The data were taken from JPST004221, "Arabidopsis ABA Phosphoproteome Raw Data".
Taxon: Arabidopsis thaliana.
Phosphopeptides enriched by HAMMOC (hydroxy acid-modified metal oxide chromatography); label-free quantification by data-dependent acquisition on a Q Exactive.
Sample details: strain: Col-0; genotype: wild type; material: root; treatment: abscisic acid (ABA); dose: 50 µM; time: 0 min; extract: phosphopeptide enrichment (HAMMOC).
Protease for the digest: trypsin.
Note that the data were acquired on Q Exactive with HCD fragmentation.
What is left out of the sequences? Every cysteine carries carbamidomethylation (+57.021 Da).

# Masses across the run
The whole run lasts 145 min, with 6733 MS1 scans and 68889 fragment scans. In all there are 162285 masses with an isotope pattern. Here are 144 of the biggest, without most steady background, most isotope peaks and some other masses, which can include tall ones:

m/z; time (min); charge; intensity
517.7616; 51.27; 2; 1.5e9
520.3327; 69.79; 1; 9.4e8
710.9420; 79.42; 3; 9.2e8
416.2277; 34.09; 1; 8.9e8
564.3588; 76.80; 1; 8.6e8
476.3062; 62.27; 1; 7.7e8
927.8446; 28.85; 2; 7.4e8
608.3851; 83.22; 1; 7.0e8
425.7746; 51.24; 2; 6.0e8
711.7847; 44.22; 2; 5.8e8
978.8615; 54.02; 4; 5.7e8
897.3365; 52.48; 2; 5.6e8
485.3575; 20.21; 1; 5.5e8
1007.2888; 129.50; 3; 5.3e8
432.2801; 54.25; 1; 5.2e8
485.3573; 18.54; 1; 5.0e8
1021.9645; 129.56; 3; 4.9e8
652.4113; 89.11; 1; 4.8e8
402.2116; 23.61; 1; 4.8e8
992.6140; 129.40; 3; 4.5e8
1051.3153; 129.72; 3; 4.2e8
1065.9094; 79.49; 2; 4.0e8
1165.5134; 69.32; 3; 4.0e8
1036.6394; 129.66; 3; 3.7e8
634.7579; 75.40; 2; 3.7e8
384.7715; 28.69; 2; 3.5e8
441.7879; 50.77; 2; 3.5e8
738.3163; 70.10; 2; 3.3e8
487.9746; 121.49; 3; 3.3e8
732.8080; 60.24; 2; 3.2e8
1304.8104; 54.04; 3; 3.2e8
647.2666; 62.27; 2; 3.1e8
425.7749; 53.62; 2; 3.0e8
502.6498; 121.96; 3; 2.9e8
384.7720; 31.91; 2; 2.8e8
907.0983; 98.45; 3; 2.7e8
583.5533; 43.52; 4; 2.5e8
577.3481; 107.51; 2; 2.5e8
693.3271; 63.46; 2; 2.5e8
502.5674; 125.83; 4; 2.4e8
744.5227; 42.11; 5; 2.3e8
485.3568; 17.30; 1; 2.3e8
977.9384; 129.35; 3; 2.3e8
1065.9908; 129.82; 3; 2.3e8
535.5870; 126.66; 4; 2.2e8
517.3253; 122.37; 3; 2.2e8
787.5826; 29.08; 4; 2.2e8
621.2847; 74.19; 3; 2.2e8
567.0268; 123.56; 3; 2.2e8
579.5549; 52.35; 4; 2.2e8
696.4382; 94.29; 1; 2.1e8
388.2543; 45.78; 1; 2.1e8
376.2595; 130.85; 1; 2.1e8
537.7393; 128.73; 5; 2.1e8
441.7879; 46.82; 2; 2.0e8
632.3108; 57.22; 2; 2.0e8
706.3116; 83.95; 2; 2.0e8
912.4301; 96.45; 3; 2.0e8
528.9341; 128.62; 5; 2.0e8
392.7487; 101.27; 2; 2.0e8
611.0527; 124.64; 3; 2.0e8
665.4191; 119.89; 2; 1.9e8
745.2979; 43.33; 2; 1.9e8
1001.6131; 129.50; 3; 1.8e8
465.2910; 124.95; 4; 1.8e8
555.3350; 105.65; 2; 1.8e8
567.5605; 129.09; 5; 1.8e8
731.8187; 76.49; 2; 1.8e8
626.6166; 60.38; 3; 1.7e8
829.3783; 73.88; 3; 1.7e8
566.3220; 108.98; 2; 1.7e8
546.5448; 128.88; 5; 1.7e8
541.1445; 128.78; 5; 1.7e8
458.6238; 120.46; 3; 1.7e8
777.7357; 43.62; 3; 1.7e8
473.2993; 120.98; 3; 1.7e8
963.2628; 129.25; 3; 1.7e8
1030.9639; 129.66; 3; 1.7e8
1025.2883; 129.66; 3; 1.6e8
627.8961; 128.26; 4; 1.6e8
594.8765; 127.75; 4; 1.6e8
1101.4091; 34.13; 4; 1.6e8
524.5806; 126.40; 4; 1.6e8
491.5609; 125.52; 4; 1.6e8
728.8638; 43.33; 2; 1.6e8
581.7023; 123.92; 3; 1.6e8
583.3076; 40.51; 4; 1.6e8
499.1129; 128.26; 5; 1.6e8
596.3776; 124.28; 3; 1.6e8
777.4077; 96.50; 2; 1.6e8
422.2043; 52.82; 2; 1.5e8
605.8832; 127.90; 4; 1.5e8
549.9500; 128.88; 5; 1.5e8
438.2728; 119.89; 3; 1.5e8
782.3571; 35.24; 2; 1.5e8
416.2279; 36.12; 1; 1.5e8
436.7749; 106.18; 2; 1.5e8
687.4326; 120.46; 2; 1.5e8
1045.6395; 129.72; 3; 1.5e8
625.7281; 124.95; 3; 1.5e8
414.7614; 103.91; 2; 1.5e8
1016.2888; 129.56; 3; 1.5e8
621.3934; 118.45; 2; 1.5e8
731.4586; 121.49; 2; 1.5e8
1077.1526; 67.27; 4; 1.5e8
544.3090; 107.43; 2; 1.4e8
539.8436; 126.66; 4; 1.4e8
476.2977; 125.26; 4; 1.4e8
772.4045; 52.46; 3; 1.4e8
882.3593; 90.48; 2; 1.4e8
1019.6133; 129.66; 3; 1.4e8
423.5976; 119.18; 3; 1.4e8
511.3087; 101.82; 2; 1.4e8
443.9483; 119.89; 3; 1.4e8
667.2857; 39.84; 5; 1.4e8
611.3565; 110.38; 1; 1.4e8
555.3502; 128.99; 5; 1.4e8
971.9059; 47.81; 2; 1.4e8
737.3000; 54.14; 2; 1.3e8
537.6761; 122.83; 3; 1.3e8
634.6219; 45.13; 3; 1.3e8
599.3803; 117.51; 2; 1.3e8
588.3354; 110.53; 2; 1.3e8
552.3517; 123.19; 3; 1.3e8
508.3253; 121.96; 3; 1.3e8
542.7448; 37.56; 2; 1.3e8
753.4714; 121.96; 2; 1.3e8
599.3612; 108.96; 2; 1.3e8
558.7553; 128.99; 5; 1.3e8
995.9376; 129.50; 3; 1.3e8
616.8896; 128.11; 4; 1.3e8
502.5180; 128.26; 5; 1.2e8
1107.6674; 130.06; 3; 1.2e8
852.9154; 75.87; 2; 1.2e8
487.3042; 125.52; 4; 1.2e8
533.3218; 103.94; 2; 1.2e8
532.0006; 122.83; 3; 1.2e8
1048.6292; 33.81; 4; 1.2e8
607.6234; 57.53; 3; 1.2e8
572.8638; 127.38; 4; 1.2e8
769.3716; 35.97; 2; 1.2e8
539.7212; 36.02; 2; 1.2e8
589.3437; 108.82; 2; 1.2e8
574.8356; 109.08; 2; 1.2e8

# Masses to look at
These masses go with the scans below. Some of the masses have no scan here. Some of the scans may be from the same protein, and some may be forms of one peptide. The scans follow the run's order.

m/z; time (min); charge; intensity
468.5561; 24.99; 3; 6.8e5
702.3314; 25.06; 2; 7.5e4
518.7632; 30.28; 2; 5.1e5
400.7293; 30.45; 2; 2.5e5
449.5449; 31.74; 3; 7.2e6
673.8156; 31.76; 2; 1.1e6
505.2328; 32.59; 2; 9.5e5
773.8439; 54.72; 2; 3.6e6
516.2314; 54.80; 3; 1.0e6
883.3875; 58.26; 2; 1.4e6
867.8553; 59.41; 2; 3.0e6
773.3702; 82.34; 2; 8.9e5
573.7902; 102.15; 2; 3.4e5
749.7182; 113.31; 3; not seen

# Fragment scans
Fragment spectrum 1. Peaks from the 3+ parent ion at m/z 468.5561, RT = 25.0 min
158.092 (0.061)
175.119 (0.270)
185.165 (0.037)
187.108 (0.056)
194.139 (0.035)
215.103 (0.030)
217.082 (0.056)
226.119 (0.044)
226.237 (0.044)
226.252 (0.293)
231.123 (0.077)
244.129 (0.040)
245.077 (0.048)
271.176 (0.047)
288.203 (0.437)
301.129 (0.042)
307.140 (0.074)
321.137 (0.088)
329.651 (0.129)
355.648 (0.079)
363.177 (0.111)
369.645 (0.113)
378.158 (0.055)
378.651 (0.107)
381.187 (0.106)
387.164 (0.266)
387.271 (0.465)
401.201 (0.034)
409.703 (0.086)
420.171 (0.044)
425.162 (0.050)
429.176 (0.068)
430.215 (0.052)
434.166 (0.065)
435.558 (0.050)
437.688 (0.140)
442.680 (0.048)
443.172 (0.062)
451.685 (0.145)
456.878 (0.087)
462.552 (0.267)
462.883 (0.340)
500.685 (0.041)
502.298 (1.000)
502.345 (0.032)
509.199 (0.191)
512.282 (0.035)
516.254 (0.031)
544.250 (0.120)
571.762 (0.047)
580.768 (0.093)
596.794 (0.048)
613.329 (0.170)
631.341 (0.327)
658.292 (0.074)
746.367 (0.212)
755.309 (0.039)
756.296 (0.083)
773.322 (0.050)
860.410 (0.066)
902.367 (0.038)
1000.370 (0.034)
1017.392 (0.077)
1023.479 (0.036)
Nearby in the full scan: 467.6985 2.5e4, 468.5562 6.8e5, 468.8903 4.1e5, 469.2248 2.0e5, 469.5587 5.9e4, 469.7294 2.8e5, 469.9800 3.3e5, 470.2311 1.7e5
Peptide: DKHYNDEDVIR - secure
Source protein: Annexin D1 (ANN1, Q9SYT0)
Marked peaks: 158.092 -> y1-NH3+, 175.119 -> y1+, 187.108 -> DV-CO internal, 194.139 -> y3++, 215.103 -> DV internal, 217.082 -> DE-CO internal, 226.119 -> b2-H2O+, 244.129 -> b2+, 245.077 -> DE internal, 271.176 -> y2-NH3+, 288.203 -> y2+, 301.129 -> HY internal, 321.137 -> b5-NH3++, 329.651 -> b5++, 363.177 -> b3-H2O+, 378.158 -> b6-H2O++, 378.651 -> b6-NH3++, 381.187 -> b3+, 387.164 -> b6++, 387.271 -> y3+, 430.215 -> y10+++, 442.680 -> b7-H2O++, 443.172 -> b7-NH3++, 451.685 -> b7++, 462.552 -> precursor-H2O+++, 462.883 -> precursor-NH3+++, 500.685 -> b8-NH3++, 502.298 -> y4+, 509.199 -> b8++, 516.254 -> a4+, 544.250 -> b4+, 571.762 -> y9-H2O++, 580.768 -> y9++, 613.329 -> y5-H2O+, 631.341 -> y5+, 658.292 -> b5+, 746.367 -> y6+, 755.309 -> b6-H2O+, 756.296 -> b6-NH3+, 773.322 -> b6+, 860.410 -> y7+, 902.367 -> b7+, 1000.370 -> b8-NH3+, 1017.392 -> b8+, 1023.479 -> y8+

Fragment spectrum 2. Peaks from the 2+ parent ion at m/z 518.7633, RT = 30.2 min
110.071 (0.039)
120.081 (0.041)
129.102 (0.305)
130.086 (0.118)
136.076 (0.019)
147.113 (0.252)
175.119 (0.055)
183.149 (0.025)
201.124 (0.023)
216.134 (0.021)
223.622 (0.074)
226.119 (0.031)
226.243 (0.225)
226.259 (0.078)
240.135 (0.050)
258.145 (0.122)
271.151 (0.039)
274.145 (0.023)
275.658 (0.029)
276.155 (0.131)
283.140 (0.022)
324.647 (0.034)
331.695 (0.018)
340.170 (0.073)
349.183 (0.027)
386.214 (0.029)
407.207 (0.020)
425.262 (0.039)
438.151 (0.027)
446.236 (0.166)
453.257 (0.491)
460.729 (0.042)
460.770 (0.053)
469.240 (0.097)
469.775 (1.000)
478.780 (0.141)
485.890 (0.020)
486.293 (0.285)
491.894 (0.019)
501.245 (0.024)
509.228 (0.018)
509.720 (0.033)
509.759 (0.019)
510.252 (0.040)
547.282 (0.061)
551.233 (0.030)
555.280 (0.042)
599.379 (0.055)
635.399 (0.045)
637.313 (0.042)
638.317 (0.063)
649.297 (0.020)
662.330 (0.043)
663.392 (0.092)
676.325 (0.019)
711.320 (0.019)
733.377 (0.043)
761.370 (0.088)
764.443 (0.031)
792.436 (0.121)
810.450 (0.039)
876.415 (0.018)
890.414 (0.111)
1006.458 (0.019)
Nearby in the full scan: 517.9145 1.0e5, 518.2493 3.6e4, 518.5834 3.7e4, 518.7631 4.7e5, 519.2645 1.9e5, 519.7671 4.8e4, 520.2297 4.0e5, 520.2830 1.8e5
Peptide: RNS(+79.97)IPLEK - secure
Source protein: Annexin D1 (ANN1, Q9SYT0)
Marked peaks: 129.102 -> y1-H2O+, 130.086 -> y1-NH3+, 147.113 -> y1+, 258.145 -> y2-H2O+, 271.151 -> b2+, 275.658 -> b5-H3PO4++, 276.155 -> y2+, 324.647 -> b5++, 340.170 -> b3-H3PO4+, 438.151 -> b3+, 453.257 -> b4-H3PO4+, 469.775 -> precursor-H3PO4++, 486.293 -> y4+, 509.759 -> precursor-H2O++, 510.252 -> precursor-NH3++, 551.233 -> b4+, 599.379 -> y5+, 663.392 -> b6-H3PO4+, 733.377 -> a6+, 761.370 -> b6+, 792.436 -> b7-H3PO4+, 890.414 -> b7+
Probably co-isolated: LDKFGGEEETPSSR (3+, m/z 517.91): 175.119 -> y1+, 349.183 -> y3+, 446.236 -> y4+, 547.282 -> y5+, 676.325 -> y6+, 876.415 -> b8+

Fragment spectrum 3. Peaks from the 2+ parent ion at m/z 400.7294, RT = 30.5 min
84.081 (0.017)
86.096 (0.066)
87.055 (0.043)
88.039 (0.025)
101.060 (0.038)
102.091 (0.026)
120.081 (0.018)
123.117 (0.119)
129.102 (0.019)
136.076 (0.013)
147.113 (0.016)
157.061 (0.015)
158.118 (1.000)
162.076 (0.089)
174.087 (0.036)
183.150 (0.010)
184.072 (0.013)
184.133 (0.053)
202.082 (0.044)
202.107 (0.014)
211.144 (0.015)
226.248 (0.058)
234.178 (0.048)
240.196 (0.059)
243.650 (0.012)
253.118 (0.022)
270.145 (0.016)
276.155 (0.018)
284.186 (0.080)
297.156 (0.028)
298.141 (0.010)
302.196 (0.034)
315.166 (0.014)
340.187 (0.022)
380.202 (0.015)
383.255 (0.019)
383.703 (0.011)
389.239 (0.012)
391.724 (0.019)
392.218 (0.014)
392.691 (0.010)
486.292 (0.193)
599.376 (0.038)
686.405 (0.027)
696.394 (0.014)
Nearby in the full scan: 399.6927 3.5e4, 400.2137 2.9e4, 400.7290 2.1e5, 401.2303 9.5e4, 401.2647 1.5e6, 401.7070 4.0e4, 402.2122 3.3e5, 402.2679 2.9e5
Against scan 2, this peptide measures about 236.07 Da lighter. Shared peaks include scan 2's y1+, y2+, y4+ and y5+. Shifted by that mass: scan 2's b3+ to 202.082 (b2+ here), b4+ to 315.166 (b3+ here).
Peptide: NSIPLEK - secure
Source protein: Annexin D1 (ANN1, Q9SYT0)
Marked peaks: 84.081 -> imm(K-NH3), 86.096 -> imm(L/I), 87.055 -> a1+, 129.102 -> y1-H2O+, 147.113 -> y1+, 174.087 -> a2+, 184.072 -> b2-H2O+, 202.082 -> b2+, 243.650 -> y4++, 276.155 -> y2+, 297.156 -> b3-H2O+, 298.141 -> b3-NH3+, 315.166 -> b3+, 340.187 -> PLE internal, 389.239 -> y3+, 391.724 -> precursor-H2O++, 392.218 -> precursor-NH3++, 486.292 -> y4+, 599.376 -> y5+, 686.405 -> y6+

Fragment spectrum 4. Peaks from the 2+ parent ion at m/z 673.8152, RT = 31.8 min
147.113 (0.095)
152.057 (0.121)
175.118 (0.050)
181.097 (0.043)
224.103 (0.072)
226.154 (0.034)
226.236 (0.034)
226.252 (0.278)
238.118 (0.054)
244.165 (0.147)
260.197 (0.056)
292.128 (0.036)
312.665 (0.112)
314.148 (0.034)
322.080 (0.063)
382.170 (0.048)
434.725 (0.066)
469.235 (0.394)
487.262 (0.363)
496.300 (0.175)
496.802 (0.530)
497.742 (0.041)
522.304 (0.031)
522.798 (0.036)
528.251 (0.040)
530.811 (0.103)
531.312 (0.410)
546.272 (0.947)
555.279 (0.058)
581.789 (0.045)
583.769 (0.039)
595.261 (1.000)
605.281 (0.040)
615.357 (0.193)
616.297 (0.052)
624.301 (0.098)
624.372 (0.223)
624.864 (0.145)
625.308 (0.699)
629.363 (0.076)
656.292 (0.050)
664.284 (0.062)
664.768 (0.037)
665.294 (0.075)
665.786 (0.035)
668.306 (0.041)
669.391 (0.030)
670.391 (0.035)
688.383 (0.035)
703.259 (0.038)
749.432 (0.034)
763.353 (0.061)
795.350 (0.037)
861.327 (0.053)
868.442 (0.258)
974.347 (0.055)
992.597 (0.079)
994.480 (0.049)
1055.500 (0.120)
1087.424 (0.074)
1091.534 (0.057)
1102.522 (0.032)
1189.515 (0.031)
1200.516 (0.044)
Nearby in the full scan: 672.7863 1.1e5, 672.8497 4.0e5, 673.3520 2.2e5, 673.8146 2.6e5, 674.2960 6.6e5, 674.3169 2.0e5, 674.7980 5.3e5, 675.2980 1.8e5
Peptide: YQDDHGEEILK - probable
Source protein: Annexin D1 (ANN1, Q9SYT0)
Marked peaks: 147.113 -> y1+, 260.197 -> y2+, 292.128 -> b2+, 528.251 -> y9++, 583.769 -> y10-NH3++, 665.294 -> precursor-NH3++, 688.383 -> y6+, 974.347 -> b8+, 1055.500 -> y9+, 1087.424 -> b9+, 1200.516 -> b10+

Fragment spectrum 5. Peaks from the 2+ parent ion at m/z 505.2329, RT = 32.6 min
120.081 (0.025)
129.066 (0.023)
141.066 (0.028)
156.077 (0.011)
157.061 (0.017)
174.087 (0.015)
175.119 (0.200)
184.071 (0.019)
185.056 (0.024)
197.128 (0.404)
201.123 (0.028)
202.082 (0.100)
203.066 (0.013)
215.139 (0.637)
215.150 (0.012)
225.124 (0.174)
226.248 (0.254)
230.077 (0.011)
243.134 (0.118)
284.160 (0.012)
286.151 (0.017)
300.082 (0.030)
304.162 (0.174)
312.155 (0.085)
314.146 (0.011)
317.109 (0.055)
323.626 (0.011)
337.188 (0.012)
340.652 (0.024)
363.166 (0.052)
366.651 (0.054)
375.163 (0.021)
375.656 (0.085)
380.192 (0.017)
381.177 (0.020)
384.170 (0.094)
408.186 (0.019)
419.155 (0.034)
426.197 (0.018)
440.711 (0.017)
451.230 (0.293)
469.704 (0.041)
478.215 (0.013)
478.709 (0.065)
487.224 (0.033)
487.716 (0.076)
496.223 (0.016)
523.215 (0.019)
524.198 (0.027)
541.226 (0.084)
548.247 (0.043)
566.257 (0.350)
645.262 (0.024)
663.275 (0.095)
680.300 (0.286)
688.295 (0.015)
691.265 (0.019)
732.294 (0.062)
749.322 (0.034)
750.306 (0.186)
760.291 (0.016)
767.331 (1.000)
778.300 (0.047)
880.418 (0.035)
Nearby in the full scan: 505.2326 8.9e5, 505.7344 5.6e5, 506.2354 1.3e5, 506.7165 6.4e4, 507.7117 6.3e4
Peptide: ELSNDFER - secure
Source protein: Annexin D1 (ANN1, Q9SYT0)
Marked peaks: 120.081 -> imm(F), 174.087 -> SN-CO internal, 175.119 -> y1+, 184.071 -> SN-H2O internal, 201.123 -> LS internal, 202.082 -> SN internal, 215.139 -> a2+, 225.124 -> b2-H2O+, 230.077 -> ND internal, 243.134 -> b2+, 286.151 -> y2-H2O+, 304.162 -> y2+, 312.155 -> b3-H2O+, 317.109 -> SND internal, 340.652 -> y5++, 375.163 -> y6-H2O++, 375.656 -> y6-NH3++, 384.170 -> y6++, 426.197 -> b4-H2O+, 440.711 -> y7++, 451.230 -> y3+, 496.223 -> precursor-H2O++, 541.226 -> b5-H2O+, 548.247 -> y4-H2O+, 566.257 -> y4+, 663.275 -> y5-NH3+, 680.300 -> y5+, 688.295 -> b6-H2O+, 749.322 -> y6-H2O+, 750.306 -> y6-NH3+, 767.331 -> y6+, 880.418 -> y7+

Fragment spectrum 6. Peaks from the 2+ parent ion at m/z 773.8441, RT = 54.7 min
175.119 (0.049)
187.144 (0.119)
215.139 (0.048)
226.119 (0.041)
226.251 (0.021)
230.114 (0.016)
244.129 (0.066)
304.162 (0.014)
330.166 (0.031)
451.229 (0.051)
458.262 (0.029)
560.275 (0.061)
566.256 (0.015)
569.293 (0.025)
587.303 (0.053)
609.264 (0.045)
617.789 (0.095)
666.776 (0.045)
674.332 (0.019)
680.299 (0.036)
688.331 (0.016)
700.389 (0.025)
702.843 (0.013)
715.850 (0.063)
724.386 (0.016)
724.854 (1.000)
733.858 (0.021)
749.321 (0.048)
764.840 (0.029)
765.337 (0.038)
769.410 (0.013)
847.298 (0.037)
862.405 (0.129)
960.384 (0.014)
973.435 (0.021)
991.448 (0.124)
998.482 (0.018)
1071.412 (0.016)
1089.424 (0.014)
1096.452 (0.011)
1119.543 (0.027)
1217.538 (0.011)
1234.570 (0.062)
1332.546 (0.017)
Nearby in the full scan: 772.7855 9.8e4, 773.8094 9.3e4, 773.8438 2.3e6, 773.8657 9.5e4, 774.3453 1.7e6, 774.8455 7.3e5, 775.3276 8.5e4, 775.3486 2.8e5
Compared with scan 5, the neutral mass is about 537.22 Da heavier. Shared peaks include scan 5's y1+, y2+, y3+, y4+ and y5+. Shifted by that mass, divided by the ion's charge: that scan's y5++ to 609.264 (y9++ here).
Peptide: TLDKELS(+79.97)NDFER - secure
Source protein: Annexin D1 (ANN1, Q9SYT0)
Marked peaks: 175.119 -> y1+, 187.144 -> a2+, 215.139 -> b2+, 244.129 -> DK internal, 304.162 -> y2+, 330.166 -> b3+, 451.229 -> y3+, 458.262 -> b4+, 560.275 -> y9-H3PO4++, 566.256 -> y4+, 569.293 -> b5-H2O+, 587.303 -> b5+, 609.264 -> y9++, 617.789 -> y10-H3PO4++, 666.776 -> y10++, 674.332 -> y11-H3PO4++, 680.299 -> y5+, 700.389 -> b6+, 724.854 -> precursor-H3PO4++, 749.321 -> y6-H3PO4+, 764.840 -> precursor-H2O++, 765.337 -> precursor-NH3++, 769.410 -> b7-H3PO4+, 847.298 -> y6+, 862.405 -> y7-H3PO4+, 960.384 -> y7+, 991.448 -> y8-H3PO4+, 998.482 -> b9-H3PO4+, 1071.412 -> y8-H2O+, 1089.424 -> y8+, 1096.452 -> b9+, 1119.543 -> y9-H3PO4+, 1234.570 -> y10-H3PO4+, 1332.546 -> y10+

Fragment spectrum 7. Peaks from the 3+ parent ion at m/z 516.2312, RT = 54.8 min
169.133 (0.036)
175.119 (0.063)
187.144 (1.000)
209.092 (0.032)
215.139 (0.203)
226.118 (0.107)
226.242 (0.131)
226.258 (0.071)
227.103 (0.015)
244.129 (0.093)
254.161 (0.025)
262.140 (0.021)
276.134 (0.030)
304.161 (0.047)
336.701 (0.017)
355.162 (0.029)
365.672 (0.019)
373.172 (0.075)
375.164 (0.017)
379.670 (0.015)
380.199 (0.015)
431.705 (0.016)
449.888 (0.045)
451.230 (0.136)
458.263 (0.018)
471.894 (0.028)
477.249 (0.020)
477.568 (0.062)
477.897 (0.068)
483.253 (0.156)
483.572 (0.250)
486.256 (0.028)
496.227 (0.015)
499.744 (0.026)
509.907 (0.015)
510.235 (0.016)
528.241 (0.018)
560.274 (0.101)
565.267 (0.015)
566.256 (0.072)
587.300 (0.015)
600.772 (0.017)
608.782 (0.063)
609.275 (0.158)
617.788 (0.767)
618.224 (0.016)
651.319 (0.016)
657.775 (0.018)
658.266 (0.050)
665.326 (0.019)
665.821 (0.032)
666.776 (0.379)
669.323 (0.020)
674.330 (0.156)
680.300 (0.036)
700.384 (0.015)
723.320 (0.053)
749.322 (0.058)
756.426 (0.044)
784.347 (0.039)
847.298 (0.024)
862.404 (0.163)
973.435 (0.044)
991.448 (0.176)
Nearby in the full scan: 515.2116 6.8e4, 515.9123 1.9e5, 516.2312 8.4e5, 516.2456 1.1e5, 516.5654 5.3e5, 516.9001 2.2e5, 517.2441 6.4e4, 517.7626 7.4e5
The same neutral mass as scan 6, in a different charge state and at about the same time. Recurring here: that scan's b6+, y1+, y2+, y3+, y4+, y5+, y6+ and y10++.
Peptide: TLDKELS(+79.97)NDFER - secure
Source protein: Annexin D1 (ANN1, Q9SYT0)
Marked peaks: 175.119 -> y1+, 187.144 -> a2+, 215.139 -> b2+, 226.118 -> y3++, 244.129 -> DK internal, 304.161 -> y2+, 355.162 -> DKE-H2O internal, 373.172 -> DKE internal, 375.164 -> y6-H3PO4++, 431.705 -> y7-H3PO4++, 451.230 -> y3+, 458.263 -> b4+, 483.572 -> precursor-H3PO4+++, 486.256 -> LDKE internal, 496.227 -> y8-H3PO4++, 499.744 -> b9-H3PO4++, 560.274 -> y9-H3PO4++, 566.256 -> y4+, 587.300 -> b5+, 617.788 -> y10-H3PO4++, 657.775 -> y10-H2O++, 658.266 -> y10-NH3++, 666.776 -> y10++, 674.330 -> y11-H3PO4++, 680.300 -> y5+, 700.384 -> b6+, 723.320 -> y11++, 749.322 -> y6-H3PO4+, 847.298 -> y6+, 862.404 -> y7-H3PO4+, 991.448 -> y8-H3PO4+

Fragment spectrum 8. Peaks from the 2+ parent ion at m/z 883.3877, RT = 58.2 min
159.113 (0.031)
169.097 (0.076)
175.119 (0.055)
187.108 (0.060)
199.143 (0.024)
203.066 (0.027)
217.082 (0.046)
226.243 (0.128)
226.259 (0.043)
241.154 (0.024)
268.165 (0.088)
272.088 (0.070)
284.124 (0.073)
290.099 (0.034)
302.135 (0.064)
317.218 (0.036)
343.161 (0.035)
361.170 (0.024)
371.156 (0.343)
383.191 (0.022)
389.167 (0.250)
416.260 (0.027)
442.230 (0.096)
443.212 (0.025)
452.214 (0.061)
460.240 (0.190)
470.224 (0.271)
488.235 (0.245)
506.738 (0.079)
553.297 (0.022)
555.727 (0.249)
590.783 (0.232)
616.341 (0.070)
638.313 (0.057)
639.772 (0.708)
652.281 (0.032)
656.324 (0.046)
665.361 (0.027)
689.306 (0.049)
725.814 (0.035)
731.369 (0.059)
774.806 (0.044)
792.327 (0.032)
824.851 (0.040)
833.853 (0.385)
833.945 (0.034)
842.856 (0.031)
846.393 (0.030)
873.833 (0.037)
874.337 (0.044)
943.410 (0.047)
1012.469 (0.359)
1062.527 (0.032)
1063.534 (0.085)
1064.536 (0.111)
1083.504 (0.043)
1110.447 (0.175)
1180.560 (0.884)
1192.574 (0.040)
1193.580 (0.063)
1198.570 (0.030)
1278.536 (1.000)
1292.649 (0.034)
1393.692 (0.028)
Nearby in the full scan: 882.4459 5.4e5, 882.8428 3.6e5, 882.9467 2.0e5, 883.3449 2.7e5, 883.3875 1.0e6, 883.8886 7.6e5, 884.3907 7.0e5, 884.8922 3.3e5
Peptide: VSDSVPAPS(+79.97)DDAEQLR - secure
Source protein: Annexin D1 (ANN1, Q9SYT0)
Marked peaks: 159.113 -> a2+, 169.097 -> b2-H2O+, 175.119 -> y1+, 187.108 -> b2+, 203.066 -> SD internal, 268.165 -> VPA internal, 272.088 -> SDS-H2O internal, 284.124 -> b3-H2O+, 290.099 -> SDS internal, 302.135 -> b3+, 361.170 -> a4+, 371.156 -> b4-H2O+, 389.167 -> b4+, 416.260 -> y3+, 442.230 -> AEQL internal, 460.240 -> a5+, 470.224 -> b5-H2O+, 488.235 -> b5+, 506.738 -> y9-H3PO4++, 555.727 -> y9++, 590.783 -> y11-H3PO4++, 616.341 -> y5+, 638.313 -> b7-H2O+, 639.772 -> y11++, 656.324 -> b7+, 689.306 -> y12++, 731.369 -> y6+, 824.851 -> y15-H2O++, 833.853 -> y15++, 846.393 -> y7+, 1012.469 -> y9-H3PO4+, 1083.504 -> y10-H3PO4+, 1110.447 -> y9+, 1180.560 -> y11-H3PO4+, 1278.536 -> y11+

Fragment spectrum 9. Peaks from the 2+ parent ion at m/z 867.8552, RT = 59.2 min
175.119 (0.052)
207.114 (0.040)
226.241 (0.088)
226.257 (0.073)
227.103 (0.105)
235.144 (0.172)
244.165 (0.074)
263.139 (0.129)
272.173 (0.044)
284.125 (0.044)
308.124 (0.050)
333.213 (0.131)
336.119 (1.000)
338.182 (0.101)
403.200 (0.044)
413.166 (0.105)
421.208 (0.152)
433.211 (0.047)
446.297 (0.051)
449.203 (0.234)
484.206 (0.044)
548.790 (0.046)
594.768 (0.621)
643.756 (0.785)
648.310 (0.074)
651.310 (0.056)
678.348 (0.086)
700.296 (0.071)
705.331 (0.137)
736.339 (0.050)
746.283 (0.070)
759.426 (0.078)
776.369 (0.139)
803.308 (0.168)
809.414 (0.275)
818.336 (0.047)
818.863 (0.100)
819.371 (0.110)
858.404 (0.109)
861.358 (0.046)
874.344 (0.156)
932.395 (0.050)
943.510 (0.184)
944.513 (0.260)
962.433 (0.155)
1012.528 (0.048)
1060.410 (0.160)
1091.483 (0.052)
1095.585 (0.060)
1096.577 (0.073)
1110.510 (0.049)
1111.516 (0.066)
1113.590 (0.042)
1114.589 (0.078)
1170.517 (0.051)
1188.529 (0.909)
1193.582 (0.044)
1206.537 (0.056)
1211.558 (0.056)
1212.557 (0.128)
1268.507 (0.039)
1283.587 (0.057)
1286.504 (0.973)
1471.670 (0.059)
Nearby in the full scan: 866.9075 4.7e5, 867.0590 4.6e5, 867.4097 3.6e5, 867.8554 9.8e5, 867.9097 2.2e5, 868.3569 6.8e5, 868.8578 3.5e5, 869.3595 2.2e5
Peptide: GDYLPEGEAGPSGS(+79.97)YR - uncertain; alternatively GDYLPEGEAGPS(+79.97)GSYR - outside chance
The doubt is over which residue is modified.
Source protein: Zinc knuckle (CCHC-type) family protein (AN1_LOCUS24558, A0A654G7N4)
Marked peaks for the first candidate: 175.119 -> y1+, 227.103 -> PE internal, 284.125 -> PEG internal, 308.124 -> a3+, 336.119 -> b3+, 338.182 -> y2+, 413.166 -> PEGE internal, 421.208 -> a4+, 449.203 -> b4+, 484.206 -> PEGEA internal, 594.768 -> y12-H3PO4++, 643.756 -> y12++, 648.310 -> y6-H3PO4+, 651.310 -> y13-H3PO4++, 700.296 -> y13++, 705.331 -> y7-H3PO4+, 746.283 -> y6+, 776.369 -> y8-H3PO4+, 803.308 -> y7+, 818.863 -> precursor-H3PO4++, 819.371 -> precursor-H3PO4++ isotope, 861.358 -> b8+, 874.344 -> y8+, 932.395 -> b9+, 962.433 -> y10-H3PO4+, 1060.410 -> y10+, 1091.483 -> y11-H3PO4+, 1188.529 -> y12-H3PO4+, 1286.504 -> y12+

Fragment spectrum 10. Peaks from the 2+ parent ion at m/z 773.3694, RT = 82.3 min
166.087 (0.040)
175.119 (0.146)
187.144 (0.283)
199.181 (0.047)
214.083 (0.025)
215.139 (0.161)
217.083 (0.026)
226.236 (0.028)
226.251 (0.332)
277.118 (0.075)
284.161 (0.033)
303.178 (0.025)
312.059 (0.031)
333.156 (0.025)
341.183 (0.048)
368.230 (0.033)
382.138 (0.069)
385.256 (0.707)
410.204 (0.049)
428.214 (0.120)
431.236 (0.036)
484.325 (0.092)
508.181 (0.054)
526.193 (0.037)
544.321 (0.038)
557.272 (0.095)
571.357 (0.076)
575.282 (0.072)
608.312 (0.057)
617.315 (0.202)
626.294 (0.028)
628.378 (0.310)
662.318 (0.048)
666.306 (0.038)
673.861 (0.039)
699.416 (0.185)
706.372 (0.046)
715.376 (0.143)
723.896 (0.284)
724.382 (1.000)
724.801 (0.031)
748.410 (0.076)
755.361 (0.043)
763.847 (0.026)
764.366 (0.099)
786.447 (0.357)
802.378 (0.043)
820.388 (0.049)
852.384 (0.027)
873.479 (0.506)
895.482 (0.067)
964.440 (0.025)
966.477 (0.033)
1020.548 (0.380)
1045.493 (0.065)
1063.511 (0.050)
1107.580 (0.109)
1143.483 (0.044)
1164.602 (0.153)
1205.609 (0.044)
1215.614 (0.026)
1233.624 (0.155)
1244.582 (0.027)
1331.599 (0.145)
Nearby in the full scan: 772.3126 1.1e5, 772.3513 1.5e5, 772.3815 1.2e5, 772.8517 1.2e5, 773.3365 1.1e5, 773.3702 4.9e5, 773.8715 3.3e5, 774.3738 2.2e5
Peptide: TLS(+79.97)GSFSSAGSVPIR - secure
Source protein: AIG1-type G domain-containing protein (AXX17_At4g18510, A0A178V183)
Marked peaks: 175.119 -> y1+, 187.144 -> a2+, 215.139 -> b2+, 284.161 -> b3-H3PO4+, 312.059 -> S(+79.97)GS internal, 341.183 -> b4-H3PO4+, 368.230 -> y3-NH3+, 382.138 -> b3+, 385.256 -> y3+, 428.214 -> b5-H3PO4+, 484.325 -> y4+, 508.181 -> b5-H2O+, 526.193 -> b5+, 571.357 -> y5+, 575.282 -> b6-H3PO4+, 617.315 -> y13-H3PO4++, 628.378 -> y6+, 662.318 -> b7-H3PO4+, 666.306 -> y13++, 673.861 -> y14-H3PO4++, 699.416 -> y7+, 724.382 -> precursor-H3PO4++, 764.366 -> precursor-H2O++, 786.447 -> y8+, 820.388 -> b9-H3PO4+, 873.479 -> y9+, 964.440 -> b11-H3PO4+, 1020.548 -> y10+, 1063.511 -> b12-H3PO4+, 1107.580 -> y11+, 1143.483 -> b12-H2O+, 1164.602 -> y12+, 1233.624 -> y13-H3PO4+, 1331.599 -> y13+

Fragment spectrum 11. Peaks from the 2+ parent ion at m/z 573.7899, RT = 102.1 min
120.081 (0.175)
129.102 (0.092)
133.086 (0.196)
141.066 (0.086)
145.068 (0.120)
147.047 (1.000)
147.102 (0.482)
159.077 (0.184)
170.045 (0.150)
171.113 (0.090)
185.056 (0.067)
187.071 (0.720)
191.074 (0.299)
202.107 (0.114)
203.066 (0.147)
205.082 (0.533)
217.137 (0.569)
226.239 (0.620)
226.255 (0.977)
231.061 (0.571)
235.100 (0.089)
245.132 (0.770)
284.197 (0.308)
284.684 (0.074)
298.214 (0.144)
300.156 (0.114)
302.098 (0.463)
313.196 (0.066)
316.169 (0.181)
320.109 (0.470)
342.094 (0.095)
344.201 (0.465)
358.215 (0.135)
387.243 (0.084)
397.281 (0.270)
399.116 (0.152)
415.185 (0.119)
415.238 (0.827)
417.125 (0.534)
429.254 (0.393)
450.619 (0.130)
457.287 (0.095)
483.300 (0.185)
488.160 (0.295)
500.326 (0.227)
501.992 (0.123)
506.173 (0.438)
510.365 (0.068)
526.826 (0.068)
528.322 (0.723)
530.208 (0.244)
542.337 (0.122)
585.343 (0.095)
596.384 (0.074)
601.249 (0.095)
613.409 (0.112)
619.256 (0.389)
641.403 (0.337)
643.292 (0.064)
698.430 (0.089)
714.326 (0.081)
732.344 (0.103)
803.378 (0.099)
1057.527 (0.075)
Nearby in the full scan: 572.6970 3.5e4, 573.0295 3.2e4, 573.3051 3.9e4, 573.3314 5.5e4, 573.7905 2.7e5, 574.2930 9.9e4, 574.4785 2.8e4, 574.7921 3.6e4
Peptide: MLVALLGEDDA - secure
Source protein: Annexin D1 (ANN1, Q9SYT0)
Marked peaks: 171.113 -> VA internal, 187.071 -> y2-H2O+, 203.066 -> DD-CO internal, 205.082 -> y2+, 217.137 -> a2+, 231.061 -> DD internal, 245.132 -> b2+, 284.197 -> LVA internal, 298.214 -> ALL internal, 300.156 -> LGE internal, 302.098 -> y3-H2O+, 320.109 -> y3+, 344.201 -> b3+, 387.243 -> a4+, 397.281 -> LVAL internal, 415.185 -> LGED internal, 415.238 -> b4+, 417.125 -> GEDD internal, 488.160 -> y5-H2O+, 500.326 -> a5+, 506.173 -> y5+, 528.322 -> b5+, 601.249 -> y6-H2O+, 613.409 -> a6+, 619.256 -> y6+, 641.403 -> b6+, 698.430 -> b7+, 714.326 -> y7-H2O+, 732.344 -> y7+, 803.378 -> y8+, 1057.527 -> b10+

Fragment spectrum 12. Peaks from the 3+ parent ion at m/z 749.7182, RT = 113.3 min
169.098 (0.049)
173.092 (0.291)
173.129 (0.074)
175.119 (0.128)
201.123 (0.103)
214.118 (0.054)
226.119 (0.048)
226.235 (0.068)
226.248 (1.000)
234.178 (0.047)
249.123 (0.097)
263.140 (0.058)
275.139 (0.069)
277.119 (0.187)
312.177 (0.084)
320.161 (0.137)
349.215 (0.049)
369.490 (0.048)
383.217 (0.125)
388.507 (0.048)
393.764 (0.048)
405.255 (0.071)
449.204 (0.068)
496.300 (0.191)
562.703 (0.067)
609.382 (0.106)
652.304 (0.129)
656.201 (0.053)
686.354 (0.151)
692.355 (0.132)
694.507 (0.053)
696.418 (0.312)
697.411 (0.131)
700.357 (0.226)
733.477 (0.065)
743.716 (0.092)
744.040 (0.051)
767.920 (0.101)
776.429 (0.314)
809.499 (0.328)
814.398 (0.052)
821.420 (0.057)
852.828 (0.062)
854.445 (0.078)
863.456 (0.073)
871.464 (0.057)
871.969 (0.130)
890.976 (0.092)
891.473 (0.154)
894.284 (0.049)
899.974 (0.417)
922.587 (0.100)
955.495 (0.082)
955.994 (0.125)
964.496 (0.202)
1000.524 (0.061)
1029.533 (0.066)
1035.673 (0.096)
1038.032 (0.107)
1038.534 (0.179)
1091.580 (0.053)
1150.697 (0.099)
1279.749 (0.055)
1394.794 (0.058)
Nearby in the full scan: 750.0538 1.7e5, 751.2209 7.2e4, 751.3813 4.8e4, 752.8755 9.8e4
Peptide: TAFEGW(+3.99)GTNEDLIISILAHR - probable
Source protein: Annexin D1 (ANN1, Q9SYT0)
Marked peaks: 173.092 -> b2+, 173.129 -> IS-CO internal, 175.119 -> y1+, 201.123 -> IS internal, 249.123 -> FE-CO internal, 277.119 -> FE internal, 312.177 -> y2+, 320.161 -> b3+, 383.217 -> y3+, 405.255 -> y7++, 449.204 -> b4+, 496.300 -> y4+, 609.382 -> y5+, 692.355 -> y18+++, 696.418 -> y6+, 743.716 -> precursor-H2O+++, 744.040 -> precursor-NH3+++, 767.920 -> y14-NH3++, 776.429 -> y14++, 809.499 -> y7+, 871.464 -> y15++, 890.976 -> y16-H2O++, 891.473 -> y16-NH3++, 899.974 -> y16++, 922.587 -> y8+, 955.495 -> y17-H2O++, 955.994 -> y17-NH3++, 964.496 -> y17++, 1029.533 -> y18-NH3++, 1035.673 -> y9+, 1038.032 -> y18++, 1038.534 -> y18++ isotope, 1150.697 -> y10+, 1279.749 -> y11+

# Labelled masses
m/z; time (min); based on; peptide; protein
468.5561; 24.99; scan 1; DKHYNDEDVIR; ANN1
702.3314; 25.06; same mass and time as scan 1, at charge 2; DKHYNDEDVIR; ANN1
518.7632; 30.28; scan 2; RNS(+79.97)IPLEK; ANN1
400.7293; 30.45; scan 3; NSIPLEK; ANN1
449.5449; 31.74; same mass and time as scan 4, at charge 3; YQDDHGEEILK; ANN1
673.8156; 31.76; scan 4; YQDDHGEEILK; ANN1
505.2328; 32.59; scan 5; ELSNDFER; ANN1
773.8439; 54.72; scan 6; TLDKELS(+79.97)NDFER; ANN1
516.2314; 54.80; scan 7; TLDKELS(+79.97)NDFER; ANN1
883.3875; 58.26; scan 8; VSDSVPAPS(+79.97)DDAEQLR; ANN1
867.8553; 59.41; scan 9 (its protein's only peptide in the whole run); GDYLPEGEAGPSGS(+79.97)YR (site uncertain); Zinc knuckle (CCHC-type) family protein (A0A654G7N4) (rests on one peptide)
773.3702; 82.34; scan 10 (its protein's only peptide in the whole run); TLS(+79.97)GSFSSAGSVPIR; AIG1-type G domain-containing protein (A0A178V183) (rests on one peptide)
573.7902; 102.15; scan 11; MLVALLGEDDA; ANN1
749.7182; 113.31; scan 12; TAFEGW(+3.99)GTNEDLIISILAHR; ANN1

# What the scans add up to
- Scans 1, 2, 3, 4, 5, 6, 7, 8, 11 and 12: 9 peptides of Annexin D1 (ANN1, Q9SYT0). These scans cover residues 6-41, 64-75, 181-191, 208-218, 287-294 and 307-317 of its 317 residues.